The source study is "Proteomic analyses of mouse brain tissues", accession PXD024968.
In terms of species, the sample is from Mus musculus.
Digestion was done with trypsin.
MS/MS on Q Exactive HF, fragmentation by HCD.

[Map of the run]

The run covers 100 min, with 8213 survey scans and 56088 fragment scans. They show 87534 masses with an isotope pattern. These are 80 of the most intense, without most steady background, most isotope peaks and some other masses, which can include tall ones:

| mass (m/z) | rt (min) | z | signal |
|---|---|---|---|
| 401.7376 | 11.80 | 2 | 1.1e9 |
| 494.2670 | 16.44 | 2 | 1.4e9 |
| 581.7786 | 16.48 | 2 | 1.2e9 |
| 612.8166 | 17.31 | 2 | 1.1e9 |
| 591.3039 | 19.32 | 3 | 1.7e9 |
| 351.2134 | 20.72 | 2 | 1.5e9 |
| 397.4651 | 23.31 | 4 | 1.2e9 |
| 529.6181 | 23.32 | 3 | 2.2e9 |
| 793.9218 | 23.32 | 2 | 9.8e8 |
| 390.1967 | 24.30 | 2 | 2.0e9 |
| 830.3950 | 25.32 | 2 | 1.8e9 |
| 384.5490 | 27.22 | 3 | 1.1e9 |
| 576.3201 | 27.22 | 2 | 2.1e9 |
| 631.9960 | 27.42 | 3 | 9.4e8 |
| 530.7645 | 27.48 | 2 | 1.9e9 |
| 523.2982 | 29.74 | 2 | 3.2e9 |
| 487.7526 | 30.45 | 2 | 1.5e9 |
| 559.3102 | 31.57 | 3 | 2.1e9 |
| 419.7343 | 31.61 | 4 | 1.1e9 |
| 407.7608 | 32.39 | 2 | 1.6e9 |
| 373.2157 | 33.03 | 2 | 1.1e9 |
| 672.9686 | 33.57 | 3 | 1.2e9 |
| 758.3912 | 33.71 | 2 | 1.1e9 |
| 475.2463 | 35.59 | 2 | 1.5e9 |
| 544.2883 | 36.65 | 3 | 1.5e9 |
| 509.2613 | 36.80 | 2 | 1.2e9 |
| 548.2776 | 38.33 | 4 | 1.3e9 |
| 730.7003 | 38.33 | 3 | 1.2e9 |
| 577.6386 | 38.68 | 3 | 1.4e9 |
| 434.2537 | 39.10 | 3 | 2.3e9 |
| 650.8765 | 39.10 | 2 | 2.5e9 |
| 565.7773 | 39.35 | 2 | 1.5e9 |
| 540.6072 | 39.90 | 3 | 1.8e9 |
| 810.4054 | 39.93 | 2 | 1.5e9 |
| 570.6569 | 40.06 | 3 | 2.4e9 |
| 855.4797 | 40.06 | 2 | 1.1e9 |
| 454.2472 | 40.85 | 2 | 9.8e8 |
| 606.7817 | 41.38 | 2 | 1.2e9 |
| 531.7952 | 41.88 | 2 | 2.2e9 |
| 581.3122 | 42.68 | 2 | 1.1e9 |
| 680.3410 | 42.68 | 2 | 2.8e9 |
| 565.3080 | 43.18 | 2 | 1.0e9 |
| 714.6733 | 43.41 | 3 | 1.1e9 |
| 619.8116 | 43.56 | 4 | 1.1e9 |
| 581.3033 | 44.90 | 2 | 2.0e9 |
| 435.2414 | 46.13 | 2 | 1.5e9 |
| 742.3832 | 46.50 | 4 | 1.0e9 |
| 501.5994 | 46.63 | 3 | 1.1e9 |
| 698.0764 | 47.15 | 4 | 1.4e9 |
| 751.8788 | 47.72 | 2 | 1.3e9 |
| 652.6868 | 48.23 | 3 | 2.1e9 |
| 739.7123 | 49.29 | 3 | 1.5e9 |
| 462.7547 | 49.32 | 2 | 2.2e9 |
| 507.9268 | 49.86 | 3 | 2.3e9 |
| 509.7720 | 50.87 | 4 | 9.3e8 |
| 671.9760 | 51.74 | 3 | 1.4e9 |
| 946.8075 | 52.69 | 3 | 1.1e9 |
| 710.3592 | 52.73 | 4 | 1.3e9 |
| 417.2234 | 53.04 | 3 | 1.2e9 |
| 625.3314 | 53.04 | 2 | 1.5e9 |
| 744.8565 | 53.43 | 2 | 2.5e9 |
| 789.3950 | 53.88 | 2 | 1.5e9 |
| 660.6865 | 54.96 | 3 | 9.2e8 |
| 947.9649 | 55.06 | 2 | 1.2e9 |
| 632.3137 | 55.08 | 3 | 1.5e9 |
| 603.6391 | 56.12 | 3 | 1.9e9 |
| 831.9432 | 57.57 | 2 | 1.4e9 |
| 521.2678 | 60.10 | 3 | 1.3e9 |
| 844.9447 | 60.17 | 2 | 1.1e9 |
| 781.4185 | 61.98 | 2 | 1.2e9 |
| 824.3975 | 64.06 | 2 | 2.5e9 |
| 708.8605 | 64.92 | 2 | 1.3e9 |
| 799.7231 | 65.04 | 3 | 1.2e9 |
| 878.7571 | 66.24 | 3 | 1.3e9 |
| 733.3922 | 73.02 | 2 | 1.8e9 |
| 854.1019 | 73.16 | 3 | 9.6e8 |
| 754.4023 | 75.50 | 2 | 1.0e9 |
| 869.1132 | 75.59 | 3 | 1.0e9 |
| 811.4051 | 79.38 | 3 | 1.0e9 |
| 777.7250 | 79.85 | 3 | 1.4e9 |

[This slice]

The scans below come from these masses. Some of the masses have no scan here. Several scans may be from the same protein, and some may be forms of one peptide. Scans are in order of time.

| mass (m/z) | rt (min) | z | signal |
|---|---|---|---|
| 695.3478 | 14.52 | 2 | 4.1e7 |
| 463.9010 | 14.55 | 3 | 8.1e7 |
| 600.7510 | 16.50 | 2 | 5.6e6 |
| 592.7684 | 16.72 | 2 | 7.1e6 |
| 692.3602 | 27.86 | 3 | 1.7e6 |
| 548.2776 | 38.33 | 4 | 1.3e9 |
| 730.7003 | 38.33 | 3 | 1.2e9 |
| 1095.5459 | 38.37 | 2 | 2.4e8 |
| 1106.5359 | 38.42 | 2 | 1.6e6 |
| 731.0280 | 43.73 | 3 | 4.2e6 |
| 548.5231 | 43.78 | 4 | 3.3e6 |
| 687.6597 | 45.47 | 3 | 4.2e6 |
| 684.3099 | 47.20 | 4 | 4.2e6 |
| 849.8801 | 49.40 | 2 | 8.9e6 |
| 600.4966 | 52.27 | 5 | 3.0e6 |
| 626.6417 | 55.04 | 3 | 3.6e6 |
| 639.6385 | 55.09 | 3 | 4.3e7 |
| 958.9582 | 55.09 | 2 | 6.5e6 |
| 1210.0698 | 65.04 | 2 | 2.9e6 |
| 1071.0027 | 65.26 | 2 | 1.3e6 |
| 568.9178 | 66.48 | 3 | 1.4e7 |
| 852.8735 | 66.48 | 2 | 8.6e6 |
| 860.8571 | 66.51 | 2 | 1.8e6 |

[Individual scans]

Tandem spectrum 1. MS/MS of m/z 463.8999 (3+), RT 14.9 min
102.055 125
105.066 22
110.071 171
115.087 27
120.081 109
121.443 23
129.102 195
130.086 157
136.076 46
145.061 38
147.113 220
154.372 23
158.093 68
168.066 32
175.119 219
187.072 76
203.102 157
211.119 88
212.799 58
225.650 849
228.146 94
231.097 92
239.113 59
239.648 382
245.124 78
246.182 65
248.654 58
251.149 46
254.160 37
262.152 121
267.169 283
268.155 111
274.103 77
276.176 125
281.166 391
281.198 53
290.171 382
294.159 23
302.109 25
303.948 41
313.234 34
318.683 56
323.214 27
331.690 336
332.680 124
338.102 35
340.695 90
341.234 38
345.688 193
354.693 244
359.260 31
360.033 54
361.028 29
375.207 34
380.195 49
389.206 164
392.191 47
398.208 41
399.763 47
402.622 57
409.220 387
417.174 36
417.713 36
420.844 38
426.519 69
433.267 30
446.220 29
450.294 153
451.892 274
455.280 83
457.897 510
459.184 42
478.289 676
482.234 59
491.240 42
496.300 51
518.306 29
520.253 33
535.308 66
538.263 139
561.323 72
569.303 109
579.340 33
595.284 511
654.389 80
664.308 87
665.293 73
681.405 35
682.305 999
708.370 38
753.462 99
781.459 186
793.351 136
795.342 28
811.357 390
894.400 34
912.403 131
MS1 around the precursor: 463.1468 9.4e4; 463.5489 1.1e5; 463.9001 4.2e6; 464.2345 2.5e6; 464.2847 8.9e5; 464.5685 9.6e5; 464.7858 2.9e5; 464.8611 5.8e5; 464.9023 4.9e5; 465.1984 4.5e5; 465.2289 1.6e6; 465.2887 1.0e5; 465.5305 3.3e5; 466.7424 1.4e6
Sequences that fit: {"ARLHTESGEFSR": "high, 99%"}
From: Myosin-4 (Myh4, Q5SX39)
Fragment ions: 102.055 immonium E, 110.071 immonium H, 120.081 immonium F, 145.061 internal SG, 158.093 y1-NH3, 175.119 y1, 187.072 internal GE, 203.102 internal TE-CO, 211.119 b2-NH3, 228.146 b2, 231.097 internal TE, 239.113 internal HT, 239.648 b4 2+, 245.124 y2-NH3, 251.149 internal LH, 262.152 y2, 274.103 internal ESG, 281.166 b5-H2O 2+, 290.171 b5 2+, 313.234 a3, 341.234 b3, 345.688 b6-H2O 2+, 354.693 b6 2+, 389.206 b7-H2O 2+, 392.191 y3-NH3, 398.208 b7 2+, 409.220 y3, 417.713 b8-H2O 2+, 450.294 a4, 457.897 precursor-H2O 3+, 478.289 b4, 482.234 b9-H2O 2+, 491.240 b9 2+, 520.253 y4-H2O, 538.263 y4, 561.323 b5-H2O, 579.340 b5, 595.284 y5, 664.308 y6-H2O, 665.293 y6-NH3, 708.370 b6, 793.351 y7-H2O, 811.357 y7, 894.400 y8-H2O, 912.403 y8

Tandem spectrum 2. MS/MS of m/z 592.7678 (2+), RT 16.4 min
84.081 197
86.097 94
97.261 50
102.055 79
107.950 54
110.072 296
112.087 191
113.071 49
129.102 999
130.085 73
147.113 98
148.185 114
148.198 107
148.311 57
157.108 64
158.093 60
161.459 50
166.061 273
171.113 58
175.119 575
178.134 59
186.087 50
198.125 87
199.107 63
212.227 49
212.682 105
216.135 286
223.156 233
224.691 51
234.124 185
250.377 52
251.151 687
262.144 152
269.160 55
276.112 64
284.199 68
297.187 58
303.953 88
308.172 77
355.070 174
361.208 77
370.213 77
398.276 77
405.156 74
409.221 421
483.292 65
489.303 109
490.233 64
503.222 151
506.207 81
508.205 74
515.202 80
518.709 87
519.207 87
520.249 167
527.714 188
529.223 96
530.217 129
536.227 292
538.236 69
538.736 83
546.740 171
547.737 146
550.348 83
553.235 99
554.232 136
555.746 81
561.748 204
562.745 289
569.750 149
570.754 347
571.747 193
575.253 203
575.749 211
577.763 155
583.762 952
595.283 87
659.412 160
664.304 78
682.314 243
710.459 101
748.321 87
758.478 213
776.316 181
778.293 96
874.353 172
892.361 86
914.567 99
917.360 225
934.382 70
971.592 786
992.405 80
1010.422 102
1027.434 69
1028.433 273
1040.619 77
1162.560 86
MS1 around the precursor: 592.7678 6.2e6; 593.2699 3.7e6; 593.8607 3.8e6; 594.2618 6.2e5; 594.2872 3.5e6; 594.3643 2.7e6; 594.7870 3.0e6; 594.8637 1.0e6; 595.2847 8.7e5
Relative to scan 1, this peptide measures about 205.16 Da lighter. Recurring here: that scan's y1, y3 and y5. Shifted by that mass: scan 1's b6 to 503.222 (b4 here).
Sequences that fit: {"LHTESGEFSR with a sodium ion in place of a proton (+21.982 Da) (unlocalised)": "fairly high, 90%"}
From: Myosin-4 (Myh4, Q5SX39)
Fragment ions: 86.097 immonium L/I, 102.055 immonium E, 110.072 immonium H, 112.087 immonium R-NH3, 157.108 y1-H2O, 158.093 y1-NH3, 175.119 y1, 223.156 a2, 251.151 b2, 409.221 y3, 503.222 b4, 520.249 y4-H2O, 527.714 y9-NH3 2+, 536.227 y9 2+, 583.762 precursor-H2O 2+, 595.283 y5, 664.304 y6-H2O, 682.314 y6, 748.321 a7, 776.316 b7, 917.360 y8-NH3, 934.382 y8, 992.405 b9-H2O, 1010.422 b9

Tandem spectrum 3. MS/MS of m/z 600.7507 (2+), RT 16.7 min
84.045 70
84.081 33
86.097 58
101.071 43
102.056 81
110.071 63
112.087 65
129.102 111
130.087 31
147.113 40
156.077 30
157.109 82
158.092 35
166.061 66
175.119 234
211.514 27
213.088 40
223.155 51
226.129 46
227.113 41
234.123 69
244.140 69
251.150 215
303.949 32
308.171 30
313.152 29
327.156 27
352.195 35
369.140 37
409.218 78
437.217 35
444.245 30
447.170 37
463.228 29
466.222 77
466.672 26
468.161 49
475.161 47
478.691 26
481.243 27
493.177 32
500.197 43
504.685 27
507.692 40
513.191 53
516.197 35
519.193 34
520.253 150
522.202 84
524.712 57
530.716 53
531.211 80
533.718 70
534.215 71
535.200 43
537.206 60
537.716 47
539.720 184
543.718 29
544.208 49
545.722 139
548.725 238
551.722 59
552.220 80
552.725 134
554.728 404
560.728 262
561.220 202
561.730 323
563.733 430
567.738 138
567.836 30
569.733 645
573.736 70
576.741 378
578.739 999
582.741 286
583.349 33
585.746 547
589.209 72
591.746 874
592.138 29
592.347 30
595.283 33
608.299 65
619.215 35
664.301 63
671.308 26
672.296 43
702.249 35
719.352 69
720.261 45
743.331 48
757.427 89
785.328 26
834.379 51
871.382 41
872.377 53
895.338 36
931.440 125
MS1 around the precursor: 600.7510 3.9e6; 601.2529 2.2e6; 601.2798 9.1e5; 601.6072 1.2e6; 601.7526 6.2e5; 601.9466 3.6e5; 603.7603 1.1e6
Against scan 2, the neutral mass is about 15.97 Da heavier. The peaks in common include scan 2's b2, y1 and y3. Shifted by that mass, divided by the ion's charge: scan 2's y9 2+ to 544.208.
Sequences that fit: {"LHTESGEFSR with a calcium ion in place of two protons (+37.947 Da) (unlocalised)": "medium, 70%"}
From: Myosin-4 (Myh4, Q5SX39), if the peptide is right
Fragment ions: 84.045 immonium E-H2O, 86.097 immonium L/I, 102.056 immonium E, 110.071 immonium H, 112.087 immonium R-NH3, 157.109 y1-H2O, 158.092 y1-NH3, 175.119 y1, 223.155 a2, 244.140 y2-H2O, 251.150 b2, 313.152 b6 2+, 352.195 b3, 409.218 y3, 463.228 b4-H2O, 466.672 y8-H2O 2+, 481.243 b4, 504.685 b9-H2O 2+, 535.200 y9-H2O 2+, 544.208 y9 2+, 591.746 precursor-H2O 2+, 702.249 y6-H2O, 720.261 y6

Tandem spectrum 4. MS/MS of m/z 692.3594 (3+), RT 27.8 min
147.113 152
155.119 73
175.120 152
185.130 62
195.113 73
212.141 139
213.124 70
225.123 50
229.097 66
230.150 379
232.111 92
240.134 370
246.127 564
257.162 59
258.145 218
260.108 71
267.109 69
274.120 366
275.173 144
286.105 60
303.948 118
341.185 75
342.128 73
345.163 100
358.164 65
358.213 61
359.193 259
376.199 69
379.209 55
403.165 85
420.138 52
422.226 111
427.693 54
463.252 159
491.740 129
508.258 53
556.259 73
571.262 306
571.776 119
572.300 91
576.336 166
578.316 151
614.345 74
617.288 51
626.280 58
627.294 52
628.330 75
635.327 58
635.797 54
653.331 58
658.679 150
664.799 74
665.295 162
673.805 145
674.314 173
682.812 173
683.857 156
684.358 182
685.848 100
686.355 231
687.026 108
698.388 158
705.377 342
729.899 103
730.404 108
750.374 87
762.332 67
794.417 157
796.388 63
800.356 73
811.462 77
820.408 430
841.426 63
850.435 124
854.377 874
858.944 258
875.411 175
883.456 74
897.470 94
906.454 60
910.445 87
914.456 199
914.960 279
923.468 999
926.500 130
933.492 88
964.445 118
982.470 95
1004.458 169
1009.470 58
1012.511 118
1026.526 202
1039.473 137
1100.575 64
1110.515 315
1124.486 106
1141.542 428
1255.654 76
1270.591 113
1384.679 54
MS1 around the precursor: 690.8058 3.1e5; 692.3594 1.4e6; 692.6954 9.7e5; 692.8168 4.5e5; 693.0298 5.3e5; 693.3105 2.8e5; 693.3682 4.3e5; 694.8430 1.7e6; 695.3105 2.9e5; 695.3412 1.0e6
Sequences that fit: {"TKEEEQQRLIN(deam)ELSTQK": "high, 99%"}
From: Myosin-4 (Myh4, Q5SX39)
Fragment ions: 147.113 y1, 212.141 b2-H2O, 213.124 b2-NH3, 230.150 b2, 257.162 y2-H2O, 258.145 y2-NH3, 275.173 y2, 341.185 b3-H2O, 358.164 internal IN(deam)E, 358.213 y3-H2O, 359.193 b3, 463.252 y4, 576.336 y5, 617.288 b5, 628.330 b10 2+, 658.679 y16 3+, 685.848 b11 2+, 686.355 precursor-H2O 3+, 705.377 y6, 729.899 y12 2+, 730.404 y12 2+ 13C, 750.374 b12 2+, 794.417 y13 2+, 820.408 y7, 841.426 b14-H2O 2+, 850.435 b14 2+, 858.944 y14 2+, 914.456 y15-H2O 2+, 914.960 y15-NH3 2+, 923.468 y15 2+, 933.492 y8, 1255.654 b10

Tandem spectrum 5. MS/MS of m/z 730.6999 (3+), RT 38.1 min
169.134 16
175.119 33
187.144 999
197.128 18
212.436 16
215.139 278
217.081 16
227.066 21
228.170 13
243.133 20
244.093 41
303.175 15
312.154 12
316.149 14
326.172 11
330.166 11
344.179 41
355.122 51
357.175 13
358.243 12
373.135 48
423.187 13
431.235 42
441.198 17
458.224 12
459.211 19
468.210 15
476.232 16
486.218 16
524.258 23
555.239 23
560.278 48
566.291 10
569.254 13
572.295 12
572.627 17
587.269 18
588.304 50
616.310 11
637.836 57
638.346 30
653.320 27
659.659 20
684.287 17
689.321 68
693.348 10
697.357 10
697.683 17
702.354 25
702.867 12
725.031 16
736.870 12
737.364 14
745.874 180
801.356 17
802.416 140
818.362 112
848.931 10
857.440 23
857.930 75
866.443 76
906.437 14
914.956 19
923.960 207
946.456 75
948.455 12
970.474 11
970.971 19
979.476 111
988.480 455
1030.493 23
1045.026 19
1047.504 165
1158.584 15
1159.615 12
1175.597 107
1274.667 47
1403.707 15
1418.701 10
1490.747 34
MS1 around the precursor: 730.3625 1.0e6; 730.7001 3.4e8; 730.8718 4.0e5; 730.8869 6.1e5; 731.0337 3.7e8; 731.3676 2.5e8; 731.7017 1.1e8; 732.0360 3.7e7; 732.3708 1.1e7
Sequences that fit: {"TLEDQLSEVKTKEEEQQR": "high, 99%"}
From: Myosin-4 (Myh4, Q5SX39)
Fragment ions: 175.119 y1, 187.144 a2, 197.128 b2-H2O, 215.139 b2, 217.081 internal SE, 228.170 internal VK, 243.133 internal LE, 244.093 internal DQ, 303.175 y2, 312.154 internal LSE-H2O, 316.149 internal SEV, 326.172 b3-H2O, 330.166 internal LSE, 344.179 b3, 355.122 internal EDQ-H2O, 357.175 internal DQL, 358.243 internal KTK, 373.135 internal EDQ, 431.235 y3, 441.198 b4-H2O, 458.224 internal QLSE, 459.211 b4, 486.218 internal LEDQ, 524.258 y8 2+, 560.278 y4, 569.254 b5-H2O, 572.295 b10 2+, 587.269 b5, 588.304 y9 2+, 616.310 y15 3+, 637.836 y10 2+, 689.321 y5, 693.348 y11-H2O 2+, 702.354 y11 2+, 725.031 precursor-NH3 3+, 736.870 y12-H2O 2+, 737.364 y12-NH3 2+, 745.874 y12 2+, 802.416 y13 2+, 818.362 y6, 857.440 y14-H2O 2+, 857.930 y14-NH3 2+, 866.443 y14 2+, 914.956 y15-H2O 2+, 923.960 y15 2+, 946.456 y7, 979.476 y16-H2O 2+, 988.480 y16 2+, 1045.026 y17 2+, 1047.504 y8, 1158.584 y9-NH3, 1175.597 y9, 1274.667 y10, 1403.707 y11, 1490.747 y12

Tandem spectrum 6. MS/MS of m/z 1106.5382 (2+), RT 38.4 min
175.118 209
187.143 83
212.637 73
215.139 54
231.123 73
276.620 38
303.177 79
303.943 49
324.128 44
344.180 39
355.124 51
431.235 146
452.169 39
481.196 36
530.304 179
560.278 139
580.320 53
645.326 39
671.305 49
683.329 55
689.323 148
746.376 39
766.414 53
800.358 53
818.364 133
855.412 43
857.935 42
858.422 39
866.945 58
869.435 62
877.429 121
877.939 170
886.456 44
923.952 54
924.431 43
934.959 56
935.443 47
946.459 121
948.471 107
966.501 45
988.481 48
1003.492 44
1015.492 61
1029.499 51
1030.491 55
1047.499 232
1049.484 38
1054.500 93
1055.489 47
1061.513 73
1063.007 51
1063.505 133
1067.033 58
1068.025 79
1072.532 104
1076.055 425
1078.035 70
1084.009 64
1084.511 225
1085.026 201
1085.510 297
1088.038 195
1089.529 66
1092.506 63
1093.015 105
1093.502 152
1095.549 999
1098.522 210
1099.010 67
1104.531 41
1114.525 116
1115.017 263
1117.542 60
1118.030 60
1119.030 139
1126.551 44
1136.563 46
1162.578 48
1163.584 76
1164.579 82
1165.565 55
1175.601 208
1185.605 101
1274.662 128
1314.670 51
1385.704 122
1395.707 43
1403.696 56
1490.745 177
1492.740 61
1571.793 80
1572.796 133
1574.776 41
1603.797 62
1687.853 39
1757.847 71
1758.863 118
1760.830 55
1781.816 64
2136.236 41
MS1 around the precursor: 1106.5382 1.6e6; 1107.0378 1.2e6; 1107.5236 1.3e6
Compared with scan 5, this peptide measures about 21.98 Da heavier. Shared peaks include scan 5's y5, y6, y7, y8, y9, y10, y11 and y12. Shifted by that mass, divided by the ion's charge: that scan's b4 to 481.196, y15 2+ to 934.959.
Sequences that fit: {"TLEDQLSEVKTKEEEQQR with a sodium ion in place of a proton (+21.982 Da) (unlocalised)": "fairly high, 90%"}
From: Myosin-4 (Myh4, Q5SX39)
Fragment ions: 175.118 y1, 187.143 a2, 215.139 b2, 303.177 y2, 344.180 b3, 431.235 y3, 481.196 b4, 560.278 y4, 671.305 y5-H2O, 689.323 y5, 800.358 y6-H2O, 818.364 y6, 857.935 y14-NH3 2+, 934.959 y15 2+, 946.459 y7, 1029.499 y8-H2O, 1030.491 y8-NH3, 1047.499 y8, 1165.565 b10, 1175.601 y9, 1274.662 y10, 1385.704 y11-H2O, 1403.696 y11, 1490.745 y12, 1603.797 y13, 1781.816 b15

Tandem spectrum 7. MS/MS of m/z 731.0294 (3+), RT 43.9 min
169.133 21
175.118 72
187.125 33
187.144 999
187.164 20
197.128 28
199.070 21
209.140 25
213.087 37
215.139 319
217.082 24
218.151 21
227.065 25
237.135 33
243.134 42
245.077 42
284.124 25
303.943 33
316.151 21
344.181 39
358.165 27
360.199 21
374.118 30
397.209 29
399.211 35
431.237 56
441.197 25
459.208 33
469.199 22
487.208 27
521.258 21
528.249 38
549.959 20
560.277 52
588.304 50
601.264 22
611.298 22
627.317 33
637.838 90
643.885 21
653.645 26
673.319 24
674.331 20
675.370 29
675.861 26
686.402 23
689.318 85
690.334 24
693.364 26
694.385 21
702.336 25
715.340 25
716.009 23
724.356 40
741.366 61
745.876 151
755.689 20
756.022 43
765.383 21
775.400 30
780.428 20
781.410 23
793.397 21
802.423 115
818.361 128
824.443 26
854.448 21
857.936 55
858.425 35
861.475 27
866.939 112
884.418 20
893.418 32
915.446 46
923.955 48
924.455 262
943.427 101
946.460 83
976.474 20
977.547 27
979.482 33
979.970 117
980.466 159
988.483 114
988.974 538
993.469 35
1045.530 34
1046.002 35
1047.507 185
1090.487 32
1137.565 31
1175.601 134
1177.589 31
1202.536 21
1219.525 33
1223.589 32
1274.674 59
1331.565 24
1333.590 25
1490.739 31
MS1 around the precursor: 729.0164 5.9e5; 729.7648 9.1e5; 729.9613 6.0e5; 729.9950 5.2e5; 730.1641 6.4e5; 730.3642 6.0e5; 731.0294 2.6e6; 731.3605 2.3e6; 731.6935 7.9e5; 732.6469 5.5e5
Compared with scan 5, the neutral mass is about 0.99 Da heavier. Recurring here: scan 5's y8, y9, y9 2+, y10, y10 2+, y12, y12 2+ and y13 2+. Shifted by that mass, divided by the ion's charge: scan 5's y14 2+ to 866.939, y15 2+ to 924.455, y16 2+ to 988.974.
Sequences that fit: {"TLEDQ(deam)LSEVKTKEEEQQR": "high, 99%"}
From: Myosin-4 (Myh4, Q5SX39)
Fragment ions: 175.118 y1, 187.144 a2, 197.128 b2-H2O, 199.070 internal SE-H2O, 215.139 b2, 217.082 internal SE, 227.065 internal ED-H2O, 243.134 internal LE, 245.077 internal ED, 316.151 internal SEV, 344.181 b3, 374.118 internal EDQ(deam), 431.237 y3, 441.197 b4-H2O, 459.208 b4, 560.277 y4, 588.304 y9 2+, 637.838 y10 2+, 689.318 y5, 745.876 y12 2+, 802.423 y13 2+, 818.361 y6, 857.936 y14-H2O 2+, 858.425 y14-NH3 2+, 866.939 y14 2+, 915.446 y15-H2O 2+, 924.455 y15 2+, 946.460 y7, 979.970 y16-H2O 2+, 980.466 y16-NH3 2+, 988.974 y16 2+, 1047.507 y8, 1175.601 y9, 1274.674 y10, 1490.739 y12

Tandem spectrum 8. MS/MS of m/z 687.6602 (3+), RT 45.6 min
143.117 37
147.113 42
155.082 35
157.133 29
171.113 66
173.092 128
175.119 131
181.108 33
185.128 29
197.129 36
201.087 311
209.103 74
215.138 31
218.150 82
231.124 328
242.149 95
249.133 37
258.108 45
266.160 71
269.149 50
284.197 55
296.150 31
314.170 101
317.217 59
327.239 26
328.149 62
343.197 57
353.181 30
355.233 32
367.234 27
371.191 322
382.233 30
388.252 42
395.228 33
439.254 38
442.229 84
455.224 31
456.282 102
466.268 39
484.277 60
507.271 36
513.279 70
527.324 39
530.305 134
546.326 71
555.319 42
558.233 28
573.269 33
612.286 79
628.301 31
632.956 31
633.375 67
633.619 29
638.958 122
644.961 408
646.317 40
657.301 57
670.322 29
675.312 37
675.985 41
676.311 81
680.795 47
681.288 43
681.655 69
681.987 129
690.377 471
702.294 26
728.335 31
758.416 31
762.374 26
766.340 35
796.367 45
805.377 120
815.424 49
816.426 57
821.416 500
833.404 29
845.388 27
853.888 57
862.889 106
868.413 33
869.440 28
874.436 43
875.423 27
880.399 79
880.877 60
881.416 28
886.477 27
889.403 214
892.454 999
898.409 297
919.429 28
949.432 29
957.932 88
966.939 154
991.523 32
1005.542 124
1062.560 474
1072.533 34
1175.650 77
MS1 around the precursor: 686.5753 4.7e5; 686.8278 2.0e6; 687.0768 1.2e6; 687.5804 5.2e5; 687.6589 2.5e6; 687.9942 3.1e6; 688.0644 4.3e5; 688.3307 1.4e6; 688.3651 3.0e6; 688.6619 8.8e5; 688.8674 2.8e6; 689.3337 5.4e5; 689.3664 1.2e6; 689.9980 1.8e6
Sequences that fit: unassigned

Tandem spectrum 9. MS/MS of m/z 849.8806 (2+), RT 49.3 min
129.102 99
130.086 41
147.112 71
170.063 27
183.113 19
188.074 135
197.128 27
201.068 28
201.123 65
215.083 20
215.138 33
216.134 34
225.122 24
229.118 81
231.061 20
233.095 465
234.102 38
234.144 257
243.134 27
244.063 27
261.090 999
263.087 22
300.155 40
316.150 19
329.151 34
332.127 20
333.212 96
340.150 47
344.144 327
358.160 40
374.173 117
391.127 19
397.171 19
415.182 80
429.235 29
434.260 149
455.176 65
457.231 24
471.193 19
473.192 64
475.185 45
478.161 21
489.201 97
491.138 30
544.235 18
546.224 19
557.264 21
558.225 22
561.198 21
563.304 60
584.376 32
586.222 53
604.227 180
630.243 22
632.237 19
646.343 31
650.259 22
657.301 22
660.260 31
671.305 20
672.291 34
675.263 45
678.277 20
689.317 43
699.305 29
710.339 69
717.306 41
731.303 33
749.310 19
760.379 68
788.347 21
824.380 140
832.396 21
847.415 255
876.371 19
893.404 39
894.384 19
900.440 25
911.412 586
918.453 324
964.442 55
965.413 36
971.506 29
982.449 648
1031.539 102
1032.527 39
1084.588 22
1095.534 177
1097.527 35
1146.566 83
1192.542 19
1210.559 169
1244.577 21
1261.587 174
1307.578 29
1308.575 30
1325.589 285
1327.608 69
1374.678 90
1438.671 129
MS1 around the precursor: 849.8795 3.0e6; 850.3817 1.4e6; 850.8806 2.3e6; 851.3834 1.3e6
Sequences that fit: {"MEIDDLASNM(ox)ETVSK": "high, 99%"}
From: Myosin-4 (Myh4, Q5SX39)
Fragment ions: 129.102 y1-H2O, 130.086 y1-NH3, 147.112 y1, 183.113 internal TV-H2O, 201.123 internal TV, 215.138 internal EI-CO, 216.134 y2-H2O, 225.122 internal EI-H2O, 229.118 internal ID, 231.061 internal DD, 233.095 a2, 234.144 y2, 243.134 internal EI, 261.090 b2, 300.155 internal DLA, 333.212 y3, 340.150 internal EID-H2O, 344.144 internal IDD, 358.160 internal EID, 374.173 b3, 391.127 internal NM(ox)E, 415.182 internal DDLA, 434.260 y4, 457.231 internal IDDL, 471.193 b4-H2O, 478.161 internal SNM(ox)E, 489.201 b4, 563.304 y5, 586.222 b5-H2O, 604.227 b5, 646.343 y6-CH4SO, 689.317 a6, 699.305 b6-H2O, 710.339 y6, 717.306 b6, 760.379 y7-CH4SO, 788.347 b7, 824.380 y7, 847.415 y8-CH4SO, 893.404 y8-H2O, 894.384 y8-NH3, 911.412 y8, 918.453 y9-CH4SO, 964.442 y9-H2O, 982.449 y9, 1031.539 y10-CH4SO, 1095.534 y10, 1146.566 y11-CH4SO, 1192.542 y11-H2O, 1210.559 y11, 1261.587 y12-CH4SO, 1307.578 y12-H2O, 1308.575 y12-H2O 13C, 1325.589 y12, 1374.678 y13-CH4SO, 1438.671 y13

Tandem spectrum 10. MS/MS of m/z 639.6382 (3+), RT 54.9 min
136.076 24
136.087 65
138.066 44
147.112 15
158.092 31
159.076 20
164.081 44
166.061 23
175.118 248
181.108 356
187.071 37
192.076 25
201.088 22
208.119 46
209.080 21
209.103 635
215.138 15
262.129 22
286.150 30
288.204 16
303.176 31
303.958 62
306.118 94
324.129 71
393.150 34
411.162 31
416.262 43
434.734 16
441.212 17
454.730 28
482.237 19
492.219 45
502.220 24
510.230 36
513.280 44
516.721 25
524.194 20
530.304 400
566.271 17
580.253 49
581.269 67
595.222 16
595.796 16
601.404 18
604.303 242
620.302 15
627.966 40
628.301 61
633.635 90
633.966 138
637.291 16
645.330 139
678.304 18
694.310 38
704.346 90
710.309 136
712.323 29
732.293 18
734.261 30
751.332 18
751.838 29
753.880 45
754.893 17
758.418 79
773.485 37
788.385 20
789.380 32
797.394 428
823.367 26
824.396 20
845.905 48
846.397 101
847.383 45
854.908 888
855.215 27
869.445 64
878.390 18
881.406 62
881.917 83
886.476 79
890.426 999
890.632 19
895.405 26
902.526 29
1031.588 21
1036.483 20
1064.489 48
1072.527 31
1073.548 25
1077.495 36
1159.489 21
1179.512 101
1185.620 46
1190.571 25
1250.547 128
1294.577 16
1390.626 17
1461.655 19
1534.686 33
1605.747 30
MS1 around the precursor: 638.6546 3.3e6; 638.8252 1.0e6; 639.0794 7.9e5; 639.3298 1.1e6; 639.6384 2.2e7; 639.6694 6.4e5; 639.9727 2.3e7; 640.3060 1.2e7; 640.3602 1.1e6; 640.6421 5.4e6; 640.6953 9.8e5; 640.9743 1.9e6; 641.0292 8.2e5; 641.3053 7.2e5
Sequences that fit: {"HADSVAELGEQIDNLQR with a sodium ion in place of a proton (+21.982 Da) (unlocalised)": "fairly high, 90%"}
From: Myosin-4 (Myh4, Q5SX39) (or a close relative)
Fragment ions: 158.092 y1-NH3, 159.076 internal AD-CO, 175.118 y1, 181.108 a2, 187.071 internal AD, 209.103 b2, 286.150 y2-NH3, 303.176 y2, 306.118 b3-H2O, 324.129 b3, 393.150 b4-H2O, 411.162 b4, 416.262 y3, 434.734 y7-H2O 2+, 482.237 a5, 492.219 b5-H2O, 510.230 b5, 513.280 y4-NH3, 530.304 y4, 580.253 b11 2+, 581.269 b6, 628.301 y5-NH3, 633.635 precursor-H2O 3+, 633.966 precursor-NH3 3+, 645.330 y5, 694.310 b13 2+, 704.346 y12 2+, 732.293 b7, 751.332 b14 2+, 751.838 b14 2+ 13C, 753.880 y13 2+, 758.418 y6, 788.385 y14-H2O 2+, 797.394 y14 2+, 845.905 y15-H2O 2+, 846.397 y15-NH3 2+, 854.908 y15 2+, 869.445 y7-NH3, 881.917 y16-NH3 2+, 886.476 y7, 890.426 y16 2+, 1072.527 y9, 1159.489 b11, 1185.620 y10

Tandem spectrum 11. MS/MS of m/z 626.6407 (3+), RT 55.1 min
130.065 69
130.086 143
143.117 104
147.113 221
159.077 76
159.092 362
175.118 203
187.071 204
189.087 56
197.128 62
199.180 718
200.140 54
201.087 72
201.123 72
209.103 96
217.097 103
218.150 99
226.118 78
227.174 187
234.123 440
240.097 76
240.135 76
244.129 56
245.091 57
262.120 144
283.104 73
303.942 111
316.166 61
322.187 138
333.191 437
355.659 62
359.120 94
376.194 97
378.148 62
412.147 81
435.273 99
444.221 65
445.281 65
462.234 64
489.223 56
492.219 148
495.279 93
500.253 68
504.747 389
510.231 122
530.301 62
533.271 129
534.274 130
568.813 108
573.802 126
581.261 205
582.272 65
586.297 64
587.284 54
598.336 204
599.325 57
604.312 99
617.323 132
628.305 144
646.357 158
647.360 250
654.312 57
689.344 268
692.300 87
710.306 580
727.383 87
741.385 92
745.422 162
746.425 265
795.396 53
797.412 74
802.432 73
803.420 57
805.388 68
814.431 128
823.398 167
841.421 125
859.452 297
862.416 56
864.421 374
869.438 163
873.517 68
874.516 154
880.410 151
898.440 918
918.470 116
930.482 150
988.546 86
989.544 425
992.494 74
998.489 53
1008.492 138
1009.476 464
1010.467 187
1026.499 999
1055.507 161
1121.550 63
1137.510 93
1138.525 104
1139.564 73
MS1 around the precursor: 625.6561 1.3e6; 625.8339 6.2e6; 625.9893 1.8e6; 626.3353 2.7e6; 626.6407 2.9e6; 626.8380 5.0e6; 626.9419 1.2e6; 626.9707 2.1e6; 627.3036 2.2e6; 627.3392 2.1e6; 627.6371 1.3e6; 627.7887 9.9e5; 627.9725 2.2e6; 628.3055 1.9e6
Sequences that fit: {"HADSVAELGEQIDN(-nh3)LQR": "low, 40%", "HADSVAELGEQIDNLQ(-nh3)R": "very low, 20%"}
Same sequence; the site is what is uncertain.
From: Myosin-4 (Myh4, Q5SX39) (or a close relative), if the peptide is right
Fragment ions for the first candidate: 175.118 y1, 209.103 b2, 355.659 b7 2+, 492.219 b5-H2O, 510.231 b5, 581.261 b6, 628.305 y5, 692.300 b7-H2O, 710.306 b7, 741.385 y6, 795.396 a8, 805.388 b8-H2O, 823.398 b8, 862.416 b9-H2O, 869.438 y7, 880.410 b9, 998.489 y8, 1009.476 b10, 1055.507 y9, 1137.510 b11

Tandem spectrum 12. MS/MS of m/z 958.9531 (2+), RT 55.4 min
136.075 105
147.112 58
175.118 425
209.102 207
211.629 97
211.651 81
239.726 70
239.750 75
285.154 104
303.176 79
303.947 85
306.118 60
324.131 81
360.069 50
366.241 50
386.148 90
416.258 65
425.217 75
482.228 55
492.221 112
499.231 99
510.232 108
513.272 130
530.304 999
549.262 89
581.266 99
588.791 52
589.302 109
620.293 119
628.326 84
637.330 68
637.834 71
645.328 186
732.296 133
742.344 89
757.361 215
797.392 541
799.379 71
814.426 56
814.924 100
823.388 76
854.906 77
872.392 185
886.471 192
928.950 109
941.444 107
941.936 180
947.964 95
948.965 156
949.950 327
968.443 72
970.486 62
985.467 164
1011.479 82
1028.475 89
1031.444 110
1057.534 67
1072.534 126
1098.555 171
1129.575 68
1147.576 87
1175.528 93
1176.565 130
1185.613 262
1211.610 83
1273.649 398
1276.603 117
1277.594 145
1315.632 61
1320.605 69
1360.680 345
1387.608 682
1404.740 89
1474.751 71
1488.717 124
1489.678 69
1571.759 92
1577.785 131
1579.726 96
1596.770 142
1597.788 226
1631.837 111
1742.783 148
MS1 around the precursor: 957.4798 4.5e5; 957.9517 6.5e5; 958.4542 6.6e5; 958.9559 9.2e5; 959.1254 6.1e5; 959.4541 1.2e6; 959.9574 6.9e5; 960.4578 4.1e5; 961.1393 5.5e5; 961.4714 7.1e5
The same neutral mass as scan 10, in a different charge state and at about the same time. The peaks in common include scan 10's y3, y4, y5, y7, y9, y10, y14 2+ and y15 2+.
Sequences that fit: {"HADSVAELGEQIDNLQR with a sodium ion in place of a proton (+21.982 Da); the site is not settled": "fairly high, 90%"}
From: Myosin-4 (Myh4, Q5SX39) (or a close relative)
Fragment ions: 175.118 y1, 209.102 b2, 303.176 y2, 306.118 b3-H2O, 324.131 b3, 416.258 y3, 492.221 b5-H2O, 510.232 b5, 513.272 y4-NH3, 530.304 y4, 581.266 b6, 645.328 y5, 732.296 b7, 797.392 y14 2+, 854.906 y15 2+, 886.471 y7, 949.950 precursor-H2O 2+, 1031.444 b10, 1072.534 y9, 1185.613 y10, 1387.608 b13, 1488.717 y13-H2O, 1742.783 b16

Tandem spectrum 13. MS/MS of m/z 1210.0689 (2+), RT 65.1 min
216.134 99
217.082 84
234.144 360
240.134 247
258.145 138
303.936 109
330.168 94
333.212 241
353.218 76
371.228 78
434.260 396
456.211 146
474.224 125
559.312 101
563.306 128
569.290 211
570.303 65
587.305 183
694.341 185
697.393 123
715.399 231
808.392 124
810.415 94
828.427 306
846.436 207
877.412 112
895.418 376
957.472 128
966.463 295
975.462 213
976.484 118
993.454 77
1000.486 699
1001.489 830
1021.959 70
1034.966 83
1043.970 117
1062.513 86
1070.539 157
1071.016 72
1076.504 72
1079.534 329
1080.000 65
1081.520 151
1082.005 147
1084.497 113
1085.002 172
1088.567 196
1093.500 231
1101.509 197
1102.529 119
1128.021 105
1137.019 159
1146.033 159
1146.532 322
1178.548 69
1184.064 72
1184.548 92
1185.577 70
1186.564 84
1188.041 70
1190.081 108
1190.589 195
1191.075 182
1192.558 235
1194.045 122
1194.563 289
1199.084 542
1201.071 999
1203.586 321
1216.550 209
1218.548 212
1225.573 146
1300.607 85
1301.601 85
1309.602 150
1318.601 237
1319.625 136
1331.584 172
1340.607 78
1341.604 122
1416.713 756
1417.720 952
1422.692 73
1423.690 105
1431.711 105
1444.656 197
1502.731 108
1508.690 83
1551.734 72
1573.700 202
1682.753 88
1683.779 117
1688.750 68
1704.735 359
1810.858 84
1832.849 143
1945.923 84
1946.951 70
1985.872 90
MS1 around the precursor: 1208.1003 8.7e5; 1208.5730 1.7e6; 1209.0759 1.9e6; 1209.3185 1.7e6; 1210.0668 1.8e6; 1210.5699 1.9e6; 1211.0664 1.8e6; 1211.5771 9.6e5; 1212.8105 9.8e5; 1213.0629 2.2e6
Relative to scan 9, the neutral mass is about 720.38 Da heavier. Shared peaks include scan 9's y2, y3, y4 and y5.
Sequences that fit: {"EKSELKMEIDDLASNMETVSK + a sodium ion in place of a proton (+21.982 Da) (site open)": "fairly high, 90%"}
From: Myosin-4 (Myh4, Q5SX39)
Fragment ions: 216.134 y2-H2O, 217.082 internal SE, 234.144 y2, 240.134 b2-H2O, 258.145 b2, 330.168 internal SEL, 333.212 y3, 353.218 internal ELK-H2O, 371.228 internal ELK, 434.260 y4, 456.211 b4-H2O, 474.224 b4, 559.312 a5, 563.306 y5, 569.290 b5-H2O, 587.305 b5, 694.341 y6, 697.393 b6-H2O, 715.399 b6, 808.392 y7, 828.427 b7-H2O, 846.436 b7, 877.412 y8-H2O, 895.418 y8, 957.472 b8-H2O, 966.463 y9, 975.462 b8, 993.454 b17 2+, 1034.966 b18-H2O 2+, 1043.970 b18 2+, 1062.513 y10-NH3, 1070.539 b9-H2O, 1079.534 y10, 1081.520 y19 2+, 1084.497 b19-H2O 2+, 1085.002 b19-NH3 2+, 1088.567 b9, 1093.500 b19 2+, 1128.021 b20-H2O 2+, 1137.019 b20 2+, 1185.577 b10-H2O, 1186.564 b10-NH3, 1201.071 precursor-H2O 2+, 1203.586 b10, 1216.550 y11, 1331.584 y12, 1340.607 b11, 1341.604 b11 13C, 1444.656 y13, 1573.700 y14, 1704.735 y15, 1832.849 y16, 1945.923 y17, 1985.872 b17

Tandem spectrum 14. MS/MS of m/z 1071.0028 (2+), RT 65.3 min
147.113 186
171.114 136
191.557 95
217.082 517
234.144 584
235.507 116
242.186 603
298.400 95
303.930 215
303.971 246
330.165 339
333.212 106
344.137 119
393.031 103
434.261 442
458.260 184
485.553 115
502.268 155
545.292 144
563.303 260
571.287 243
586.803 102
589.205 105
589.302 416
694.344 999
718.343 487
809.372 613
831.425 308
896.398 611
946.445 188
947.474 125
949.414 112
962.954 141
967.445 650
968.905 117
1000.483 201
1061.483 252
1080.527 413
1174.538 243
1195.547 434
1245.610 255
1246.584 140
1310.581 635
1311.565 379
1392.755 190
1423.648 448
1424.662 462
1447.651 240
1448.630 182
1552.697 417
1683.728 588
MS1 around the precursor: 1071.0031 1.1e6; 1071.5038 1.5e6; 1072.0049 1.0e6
Relative to scan 13, this peptide measures about 278.13 Da lighter. Shared peaks include that scan's y2, y3, y4, y5 and y6.
Sequences that fit: {"SELKMEIDDLASN(deam)METVSK": "high, 99%"}
From: Myosin-4 (Myh4, Q5SX39)
Fragment ions: 147.113 y1, 217.082 b2, 234.144 y2, 242.186 internal LK, 330.165 b3, 333.212 y3, 434.261 y4, 458.260 b4, 502.268 internal ELKM, 545.292 y5-H2O, 563.303 y5, 571.287 b5-H2O, 589.302 b5, 694.344 y6, 718.343 b6, 809.372 y7, 831.425 b7, 896.398 y8, 946.445 b8, 949.414 y9-H2O, 962.954 y17 2+, 967.445 y9, 1061.483 b9, 1080.527 y10, 1195.547 y11, 1245.610 b11, 1310.581 y12, 1423.648 y13, 1424.662 y13 13C, 1447.651 b13, 1552.697 y14, 1683.728 y15

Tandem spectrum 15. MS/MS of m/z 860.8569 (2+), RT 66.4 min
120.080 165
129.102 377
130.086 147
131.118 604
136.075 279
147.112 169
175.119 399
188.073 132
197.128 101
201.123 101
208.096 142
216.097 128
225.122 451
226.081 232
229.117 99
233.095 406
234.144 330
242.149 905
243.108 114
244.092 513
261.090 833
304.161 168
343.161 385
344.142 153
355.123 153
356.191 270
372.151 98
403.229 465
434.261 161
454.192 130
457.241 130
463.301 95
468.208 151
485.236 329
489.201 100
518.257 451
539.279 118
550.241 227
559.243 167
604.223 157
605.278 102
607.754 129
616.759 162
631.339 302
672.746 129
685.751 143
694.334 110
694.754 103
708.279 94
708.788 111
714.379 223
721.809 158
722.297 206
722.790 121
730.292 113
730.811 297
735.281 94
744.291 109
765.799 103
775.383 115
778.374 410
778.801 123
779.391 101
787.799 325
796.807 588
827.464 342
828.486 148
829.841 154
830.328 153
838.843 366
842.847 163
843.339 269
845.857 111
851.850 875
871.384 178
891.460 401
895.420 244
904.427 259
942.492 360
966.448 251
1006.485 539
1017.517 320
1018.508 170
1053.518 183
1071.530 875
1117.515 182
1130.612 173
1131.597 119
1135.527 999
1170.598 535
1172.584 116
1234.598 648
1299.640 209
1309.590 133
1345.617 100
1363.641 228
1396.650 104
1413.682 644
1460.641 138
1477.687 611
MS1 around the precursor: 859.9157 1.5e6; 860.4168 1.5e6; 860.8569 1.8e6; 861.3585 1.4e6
Sequences that fit: none found

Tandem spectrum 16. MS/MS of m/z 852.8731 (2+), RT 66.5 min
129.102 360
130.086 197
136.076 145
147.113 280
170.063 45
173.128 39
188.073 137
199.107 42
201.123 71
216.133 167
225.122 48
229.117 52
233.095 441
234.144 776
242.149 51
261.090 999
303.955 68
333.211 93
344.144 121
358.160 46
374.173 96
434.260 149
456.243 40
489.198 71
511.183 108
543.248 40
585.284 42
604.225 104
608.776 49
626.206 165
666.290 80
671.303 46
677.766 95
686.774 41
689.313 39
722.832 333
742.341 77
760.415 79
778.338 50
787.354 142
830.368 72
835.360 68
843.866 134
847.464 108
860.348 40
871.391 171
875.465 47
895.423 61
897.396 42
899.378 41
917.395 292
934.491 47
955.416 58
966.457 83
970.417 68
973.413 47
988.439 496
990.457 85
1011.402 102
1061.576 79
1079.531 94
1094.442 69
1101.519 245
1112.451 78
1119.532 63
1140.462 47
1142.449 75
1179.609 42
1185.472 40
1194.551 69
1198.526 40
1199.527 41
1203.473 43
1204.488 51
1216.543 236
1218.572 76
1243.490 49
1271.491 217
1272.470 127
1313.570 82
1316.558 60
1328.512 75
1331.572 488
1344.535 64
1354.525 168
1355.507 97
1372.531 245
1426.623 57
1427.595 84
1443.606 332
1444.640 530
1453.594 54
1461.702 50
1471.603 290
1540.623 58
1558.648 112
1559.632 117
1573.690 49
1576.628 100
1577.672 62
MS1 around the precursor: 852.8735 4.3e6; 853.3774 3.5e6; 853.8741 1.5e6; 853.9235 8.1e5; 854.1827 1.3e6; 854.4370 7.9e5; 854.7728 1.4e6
Relative to scan 13, the neutral mass is about 714.39 Da lighter. The peaks in common include scan 13's y2, y3, y4, y11, y12, y13 and y14. Moved by the same mass: scan 13's b9 to 374.173 (b3 here), b10 to 489.198 (b4 here), b17 to 1271.491 (b11 here).
Sequences that fit: {"MEIDDLASNMETVSK plus a sodium ion in place of a proton (+21.982 Da), site not determined": "fairly high, 90%"}
From: Myosin-4 (Myh4, Q5SX39)
Fragment ions: 129.102 y1-H2O, 130.086 y1-NH3, 147.113 y1, 173.128 internal TV-CO, 201.123 internal TV, 216.133 y2-H2O, 229.117 internal ID, 233.095 a2, 234.144 y2, 261.090 b2, 333.211 y3, 344.144 internal IDD, 358.160 internal EID, 374.173 b3, 434.260 y4, 489.198 b4, 585.284 y5, 604.225 b5, 608.776 y11 2+, 666.290 y12 2+, 722.832 y13 2+, 778.338 y14-H2O 2+, 787.354 y14 2+, 830.368 y7, 843.866 precursor-H2O 2+, 899.378 y8-H2O, 917.395 y8, 970.417 y9-H2O, 988.439 y9, 1101.519 y10, 1198.526 y11-H2O, 1199.527 y11-NH3, 1216.543 y11, 1243.490 a11, 1271.491 b11, 1313.570 y12-H2O, 1331.572 y12, 1344.535 a12, 1354.525 b12-H2O, 1355.507 b12-NH3, 1372.531 b12, 1443.606 a13, 1444.640 y13, 1453.594 b13-H2O, 1471.603 b13, 1540.623 b14-H2O, 1558.648 b14, 1573.690 y14

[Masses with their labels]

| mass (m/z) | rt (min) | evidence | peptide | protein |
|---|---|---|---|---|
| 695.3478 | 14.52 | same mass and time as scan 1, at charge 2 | ARLHTESGEFSR | Myh4 |
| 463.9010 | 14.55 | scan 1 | ARLHTESGEFSR | Myh4 |
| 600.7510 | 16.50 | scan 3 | LHTESGEFSR + a calcium ion in place of two protons (+37.947 Da) (site open) (uncertain) | Myh4, if the peptide is right |
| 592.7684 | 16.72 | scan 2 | LHTESGEFSR and a sodium ion in place of a proton (+21.982 Da), position not fixed by the fragments | Myh4 |
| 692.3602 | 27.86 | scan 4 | TKEEEQQRLIN(deam)ELSTQK | Myh4 |
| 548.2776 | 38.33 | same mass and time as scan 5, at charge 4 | TLEDQLSEVKTKEEEQQR | Myh4 |
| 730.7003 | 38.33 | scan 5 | TLEDQLSEVKTKEEEQQR | Myh4 |
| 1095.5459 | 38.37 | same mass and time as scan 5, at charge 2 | TLEDQLSEVKTKEEEQQR | Myh4 |
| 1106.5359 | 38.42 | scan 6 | TLEDQLSEVKTKEEEQQR and a sodium ion in place of a proton (+21.982 Da), position not fixed by the fragments | Myh4 |
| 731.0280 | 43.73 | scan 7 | TLEDQ(deam)LSEVKTKEEEQQR | Myh4 |
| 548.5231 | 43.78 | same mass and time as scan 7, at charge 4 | TLEDQ(deam)LSEVKTKEEEQQR | Myh4 |
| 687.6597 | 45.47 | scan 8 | unassigned | - |
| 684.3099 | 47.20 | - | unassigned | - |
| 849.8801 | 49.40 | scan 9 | MEIDDLASNM(ox)ETVSK | Myh4 |
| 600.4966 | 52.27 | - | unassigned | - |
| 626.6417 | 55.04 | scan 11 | HADSVAELGEQIDN(-nh3)LQR (only a guess) | Myh4 (or a close relative), if the peptide is right |
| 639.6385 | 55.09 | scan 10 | HADSVAELGEQIDNLQR and a sodium ion in place of a proton (+21.982 Da), position not fixed by the fragments | Myh4 (or a close relative) |
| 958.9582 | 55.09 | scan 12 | HADSVAELGEQIDNLQR with a sodium ion in place of a proton (+21.982 Da); the site is not settled | Myh4 (or a close relative) |
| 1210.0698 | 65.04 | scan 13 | EKSELKMEIDDLASNMETVSK, carrying a sodium ion in place of a proton (+21.982 Da) at an undetermined site | Myh4 |
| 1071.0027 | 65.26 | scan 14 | SELKMEIDDLASN(deam)METVSK | Myh4 |
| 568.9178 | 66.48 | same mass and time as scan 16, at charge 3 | MEIDDLASNMETVSK + a sodium ion in place of a proton (+21.982 Da) (site open) | Myh4 |
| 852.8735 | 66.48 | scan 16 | MEIDDLASNMETVSK with a sodium ion in place of a proton (+21.982 Da); the site is not settled | Myh4 |
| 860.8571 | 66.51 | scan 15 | unassigned | - |

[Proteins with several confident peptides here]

- Scans 1, 2, 4, 5, 6, 7, 9, 10, 12, 13, 14 and 16: 8 peptides of Myosin-4 (Myh4, Q5SX39). These scans cover residues 1200-1216, 1224-1244 and 1255-1293 of its 1939 residues. 1 of the peptides could also come from a close relative. Scans 3 and 11 may belong here too.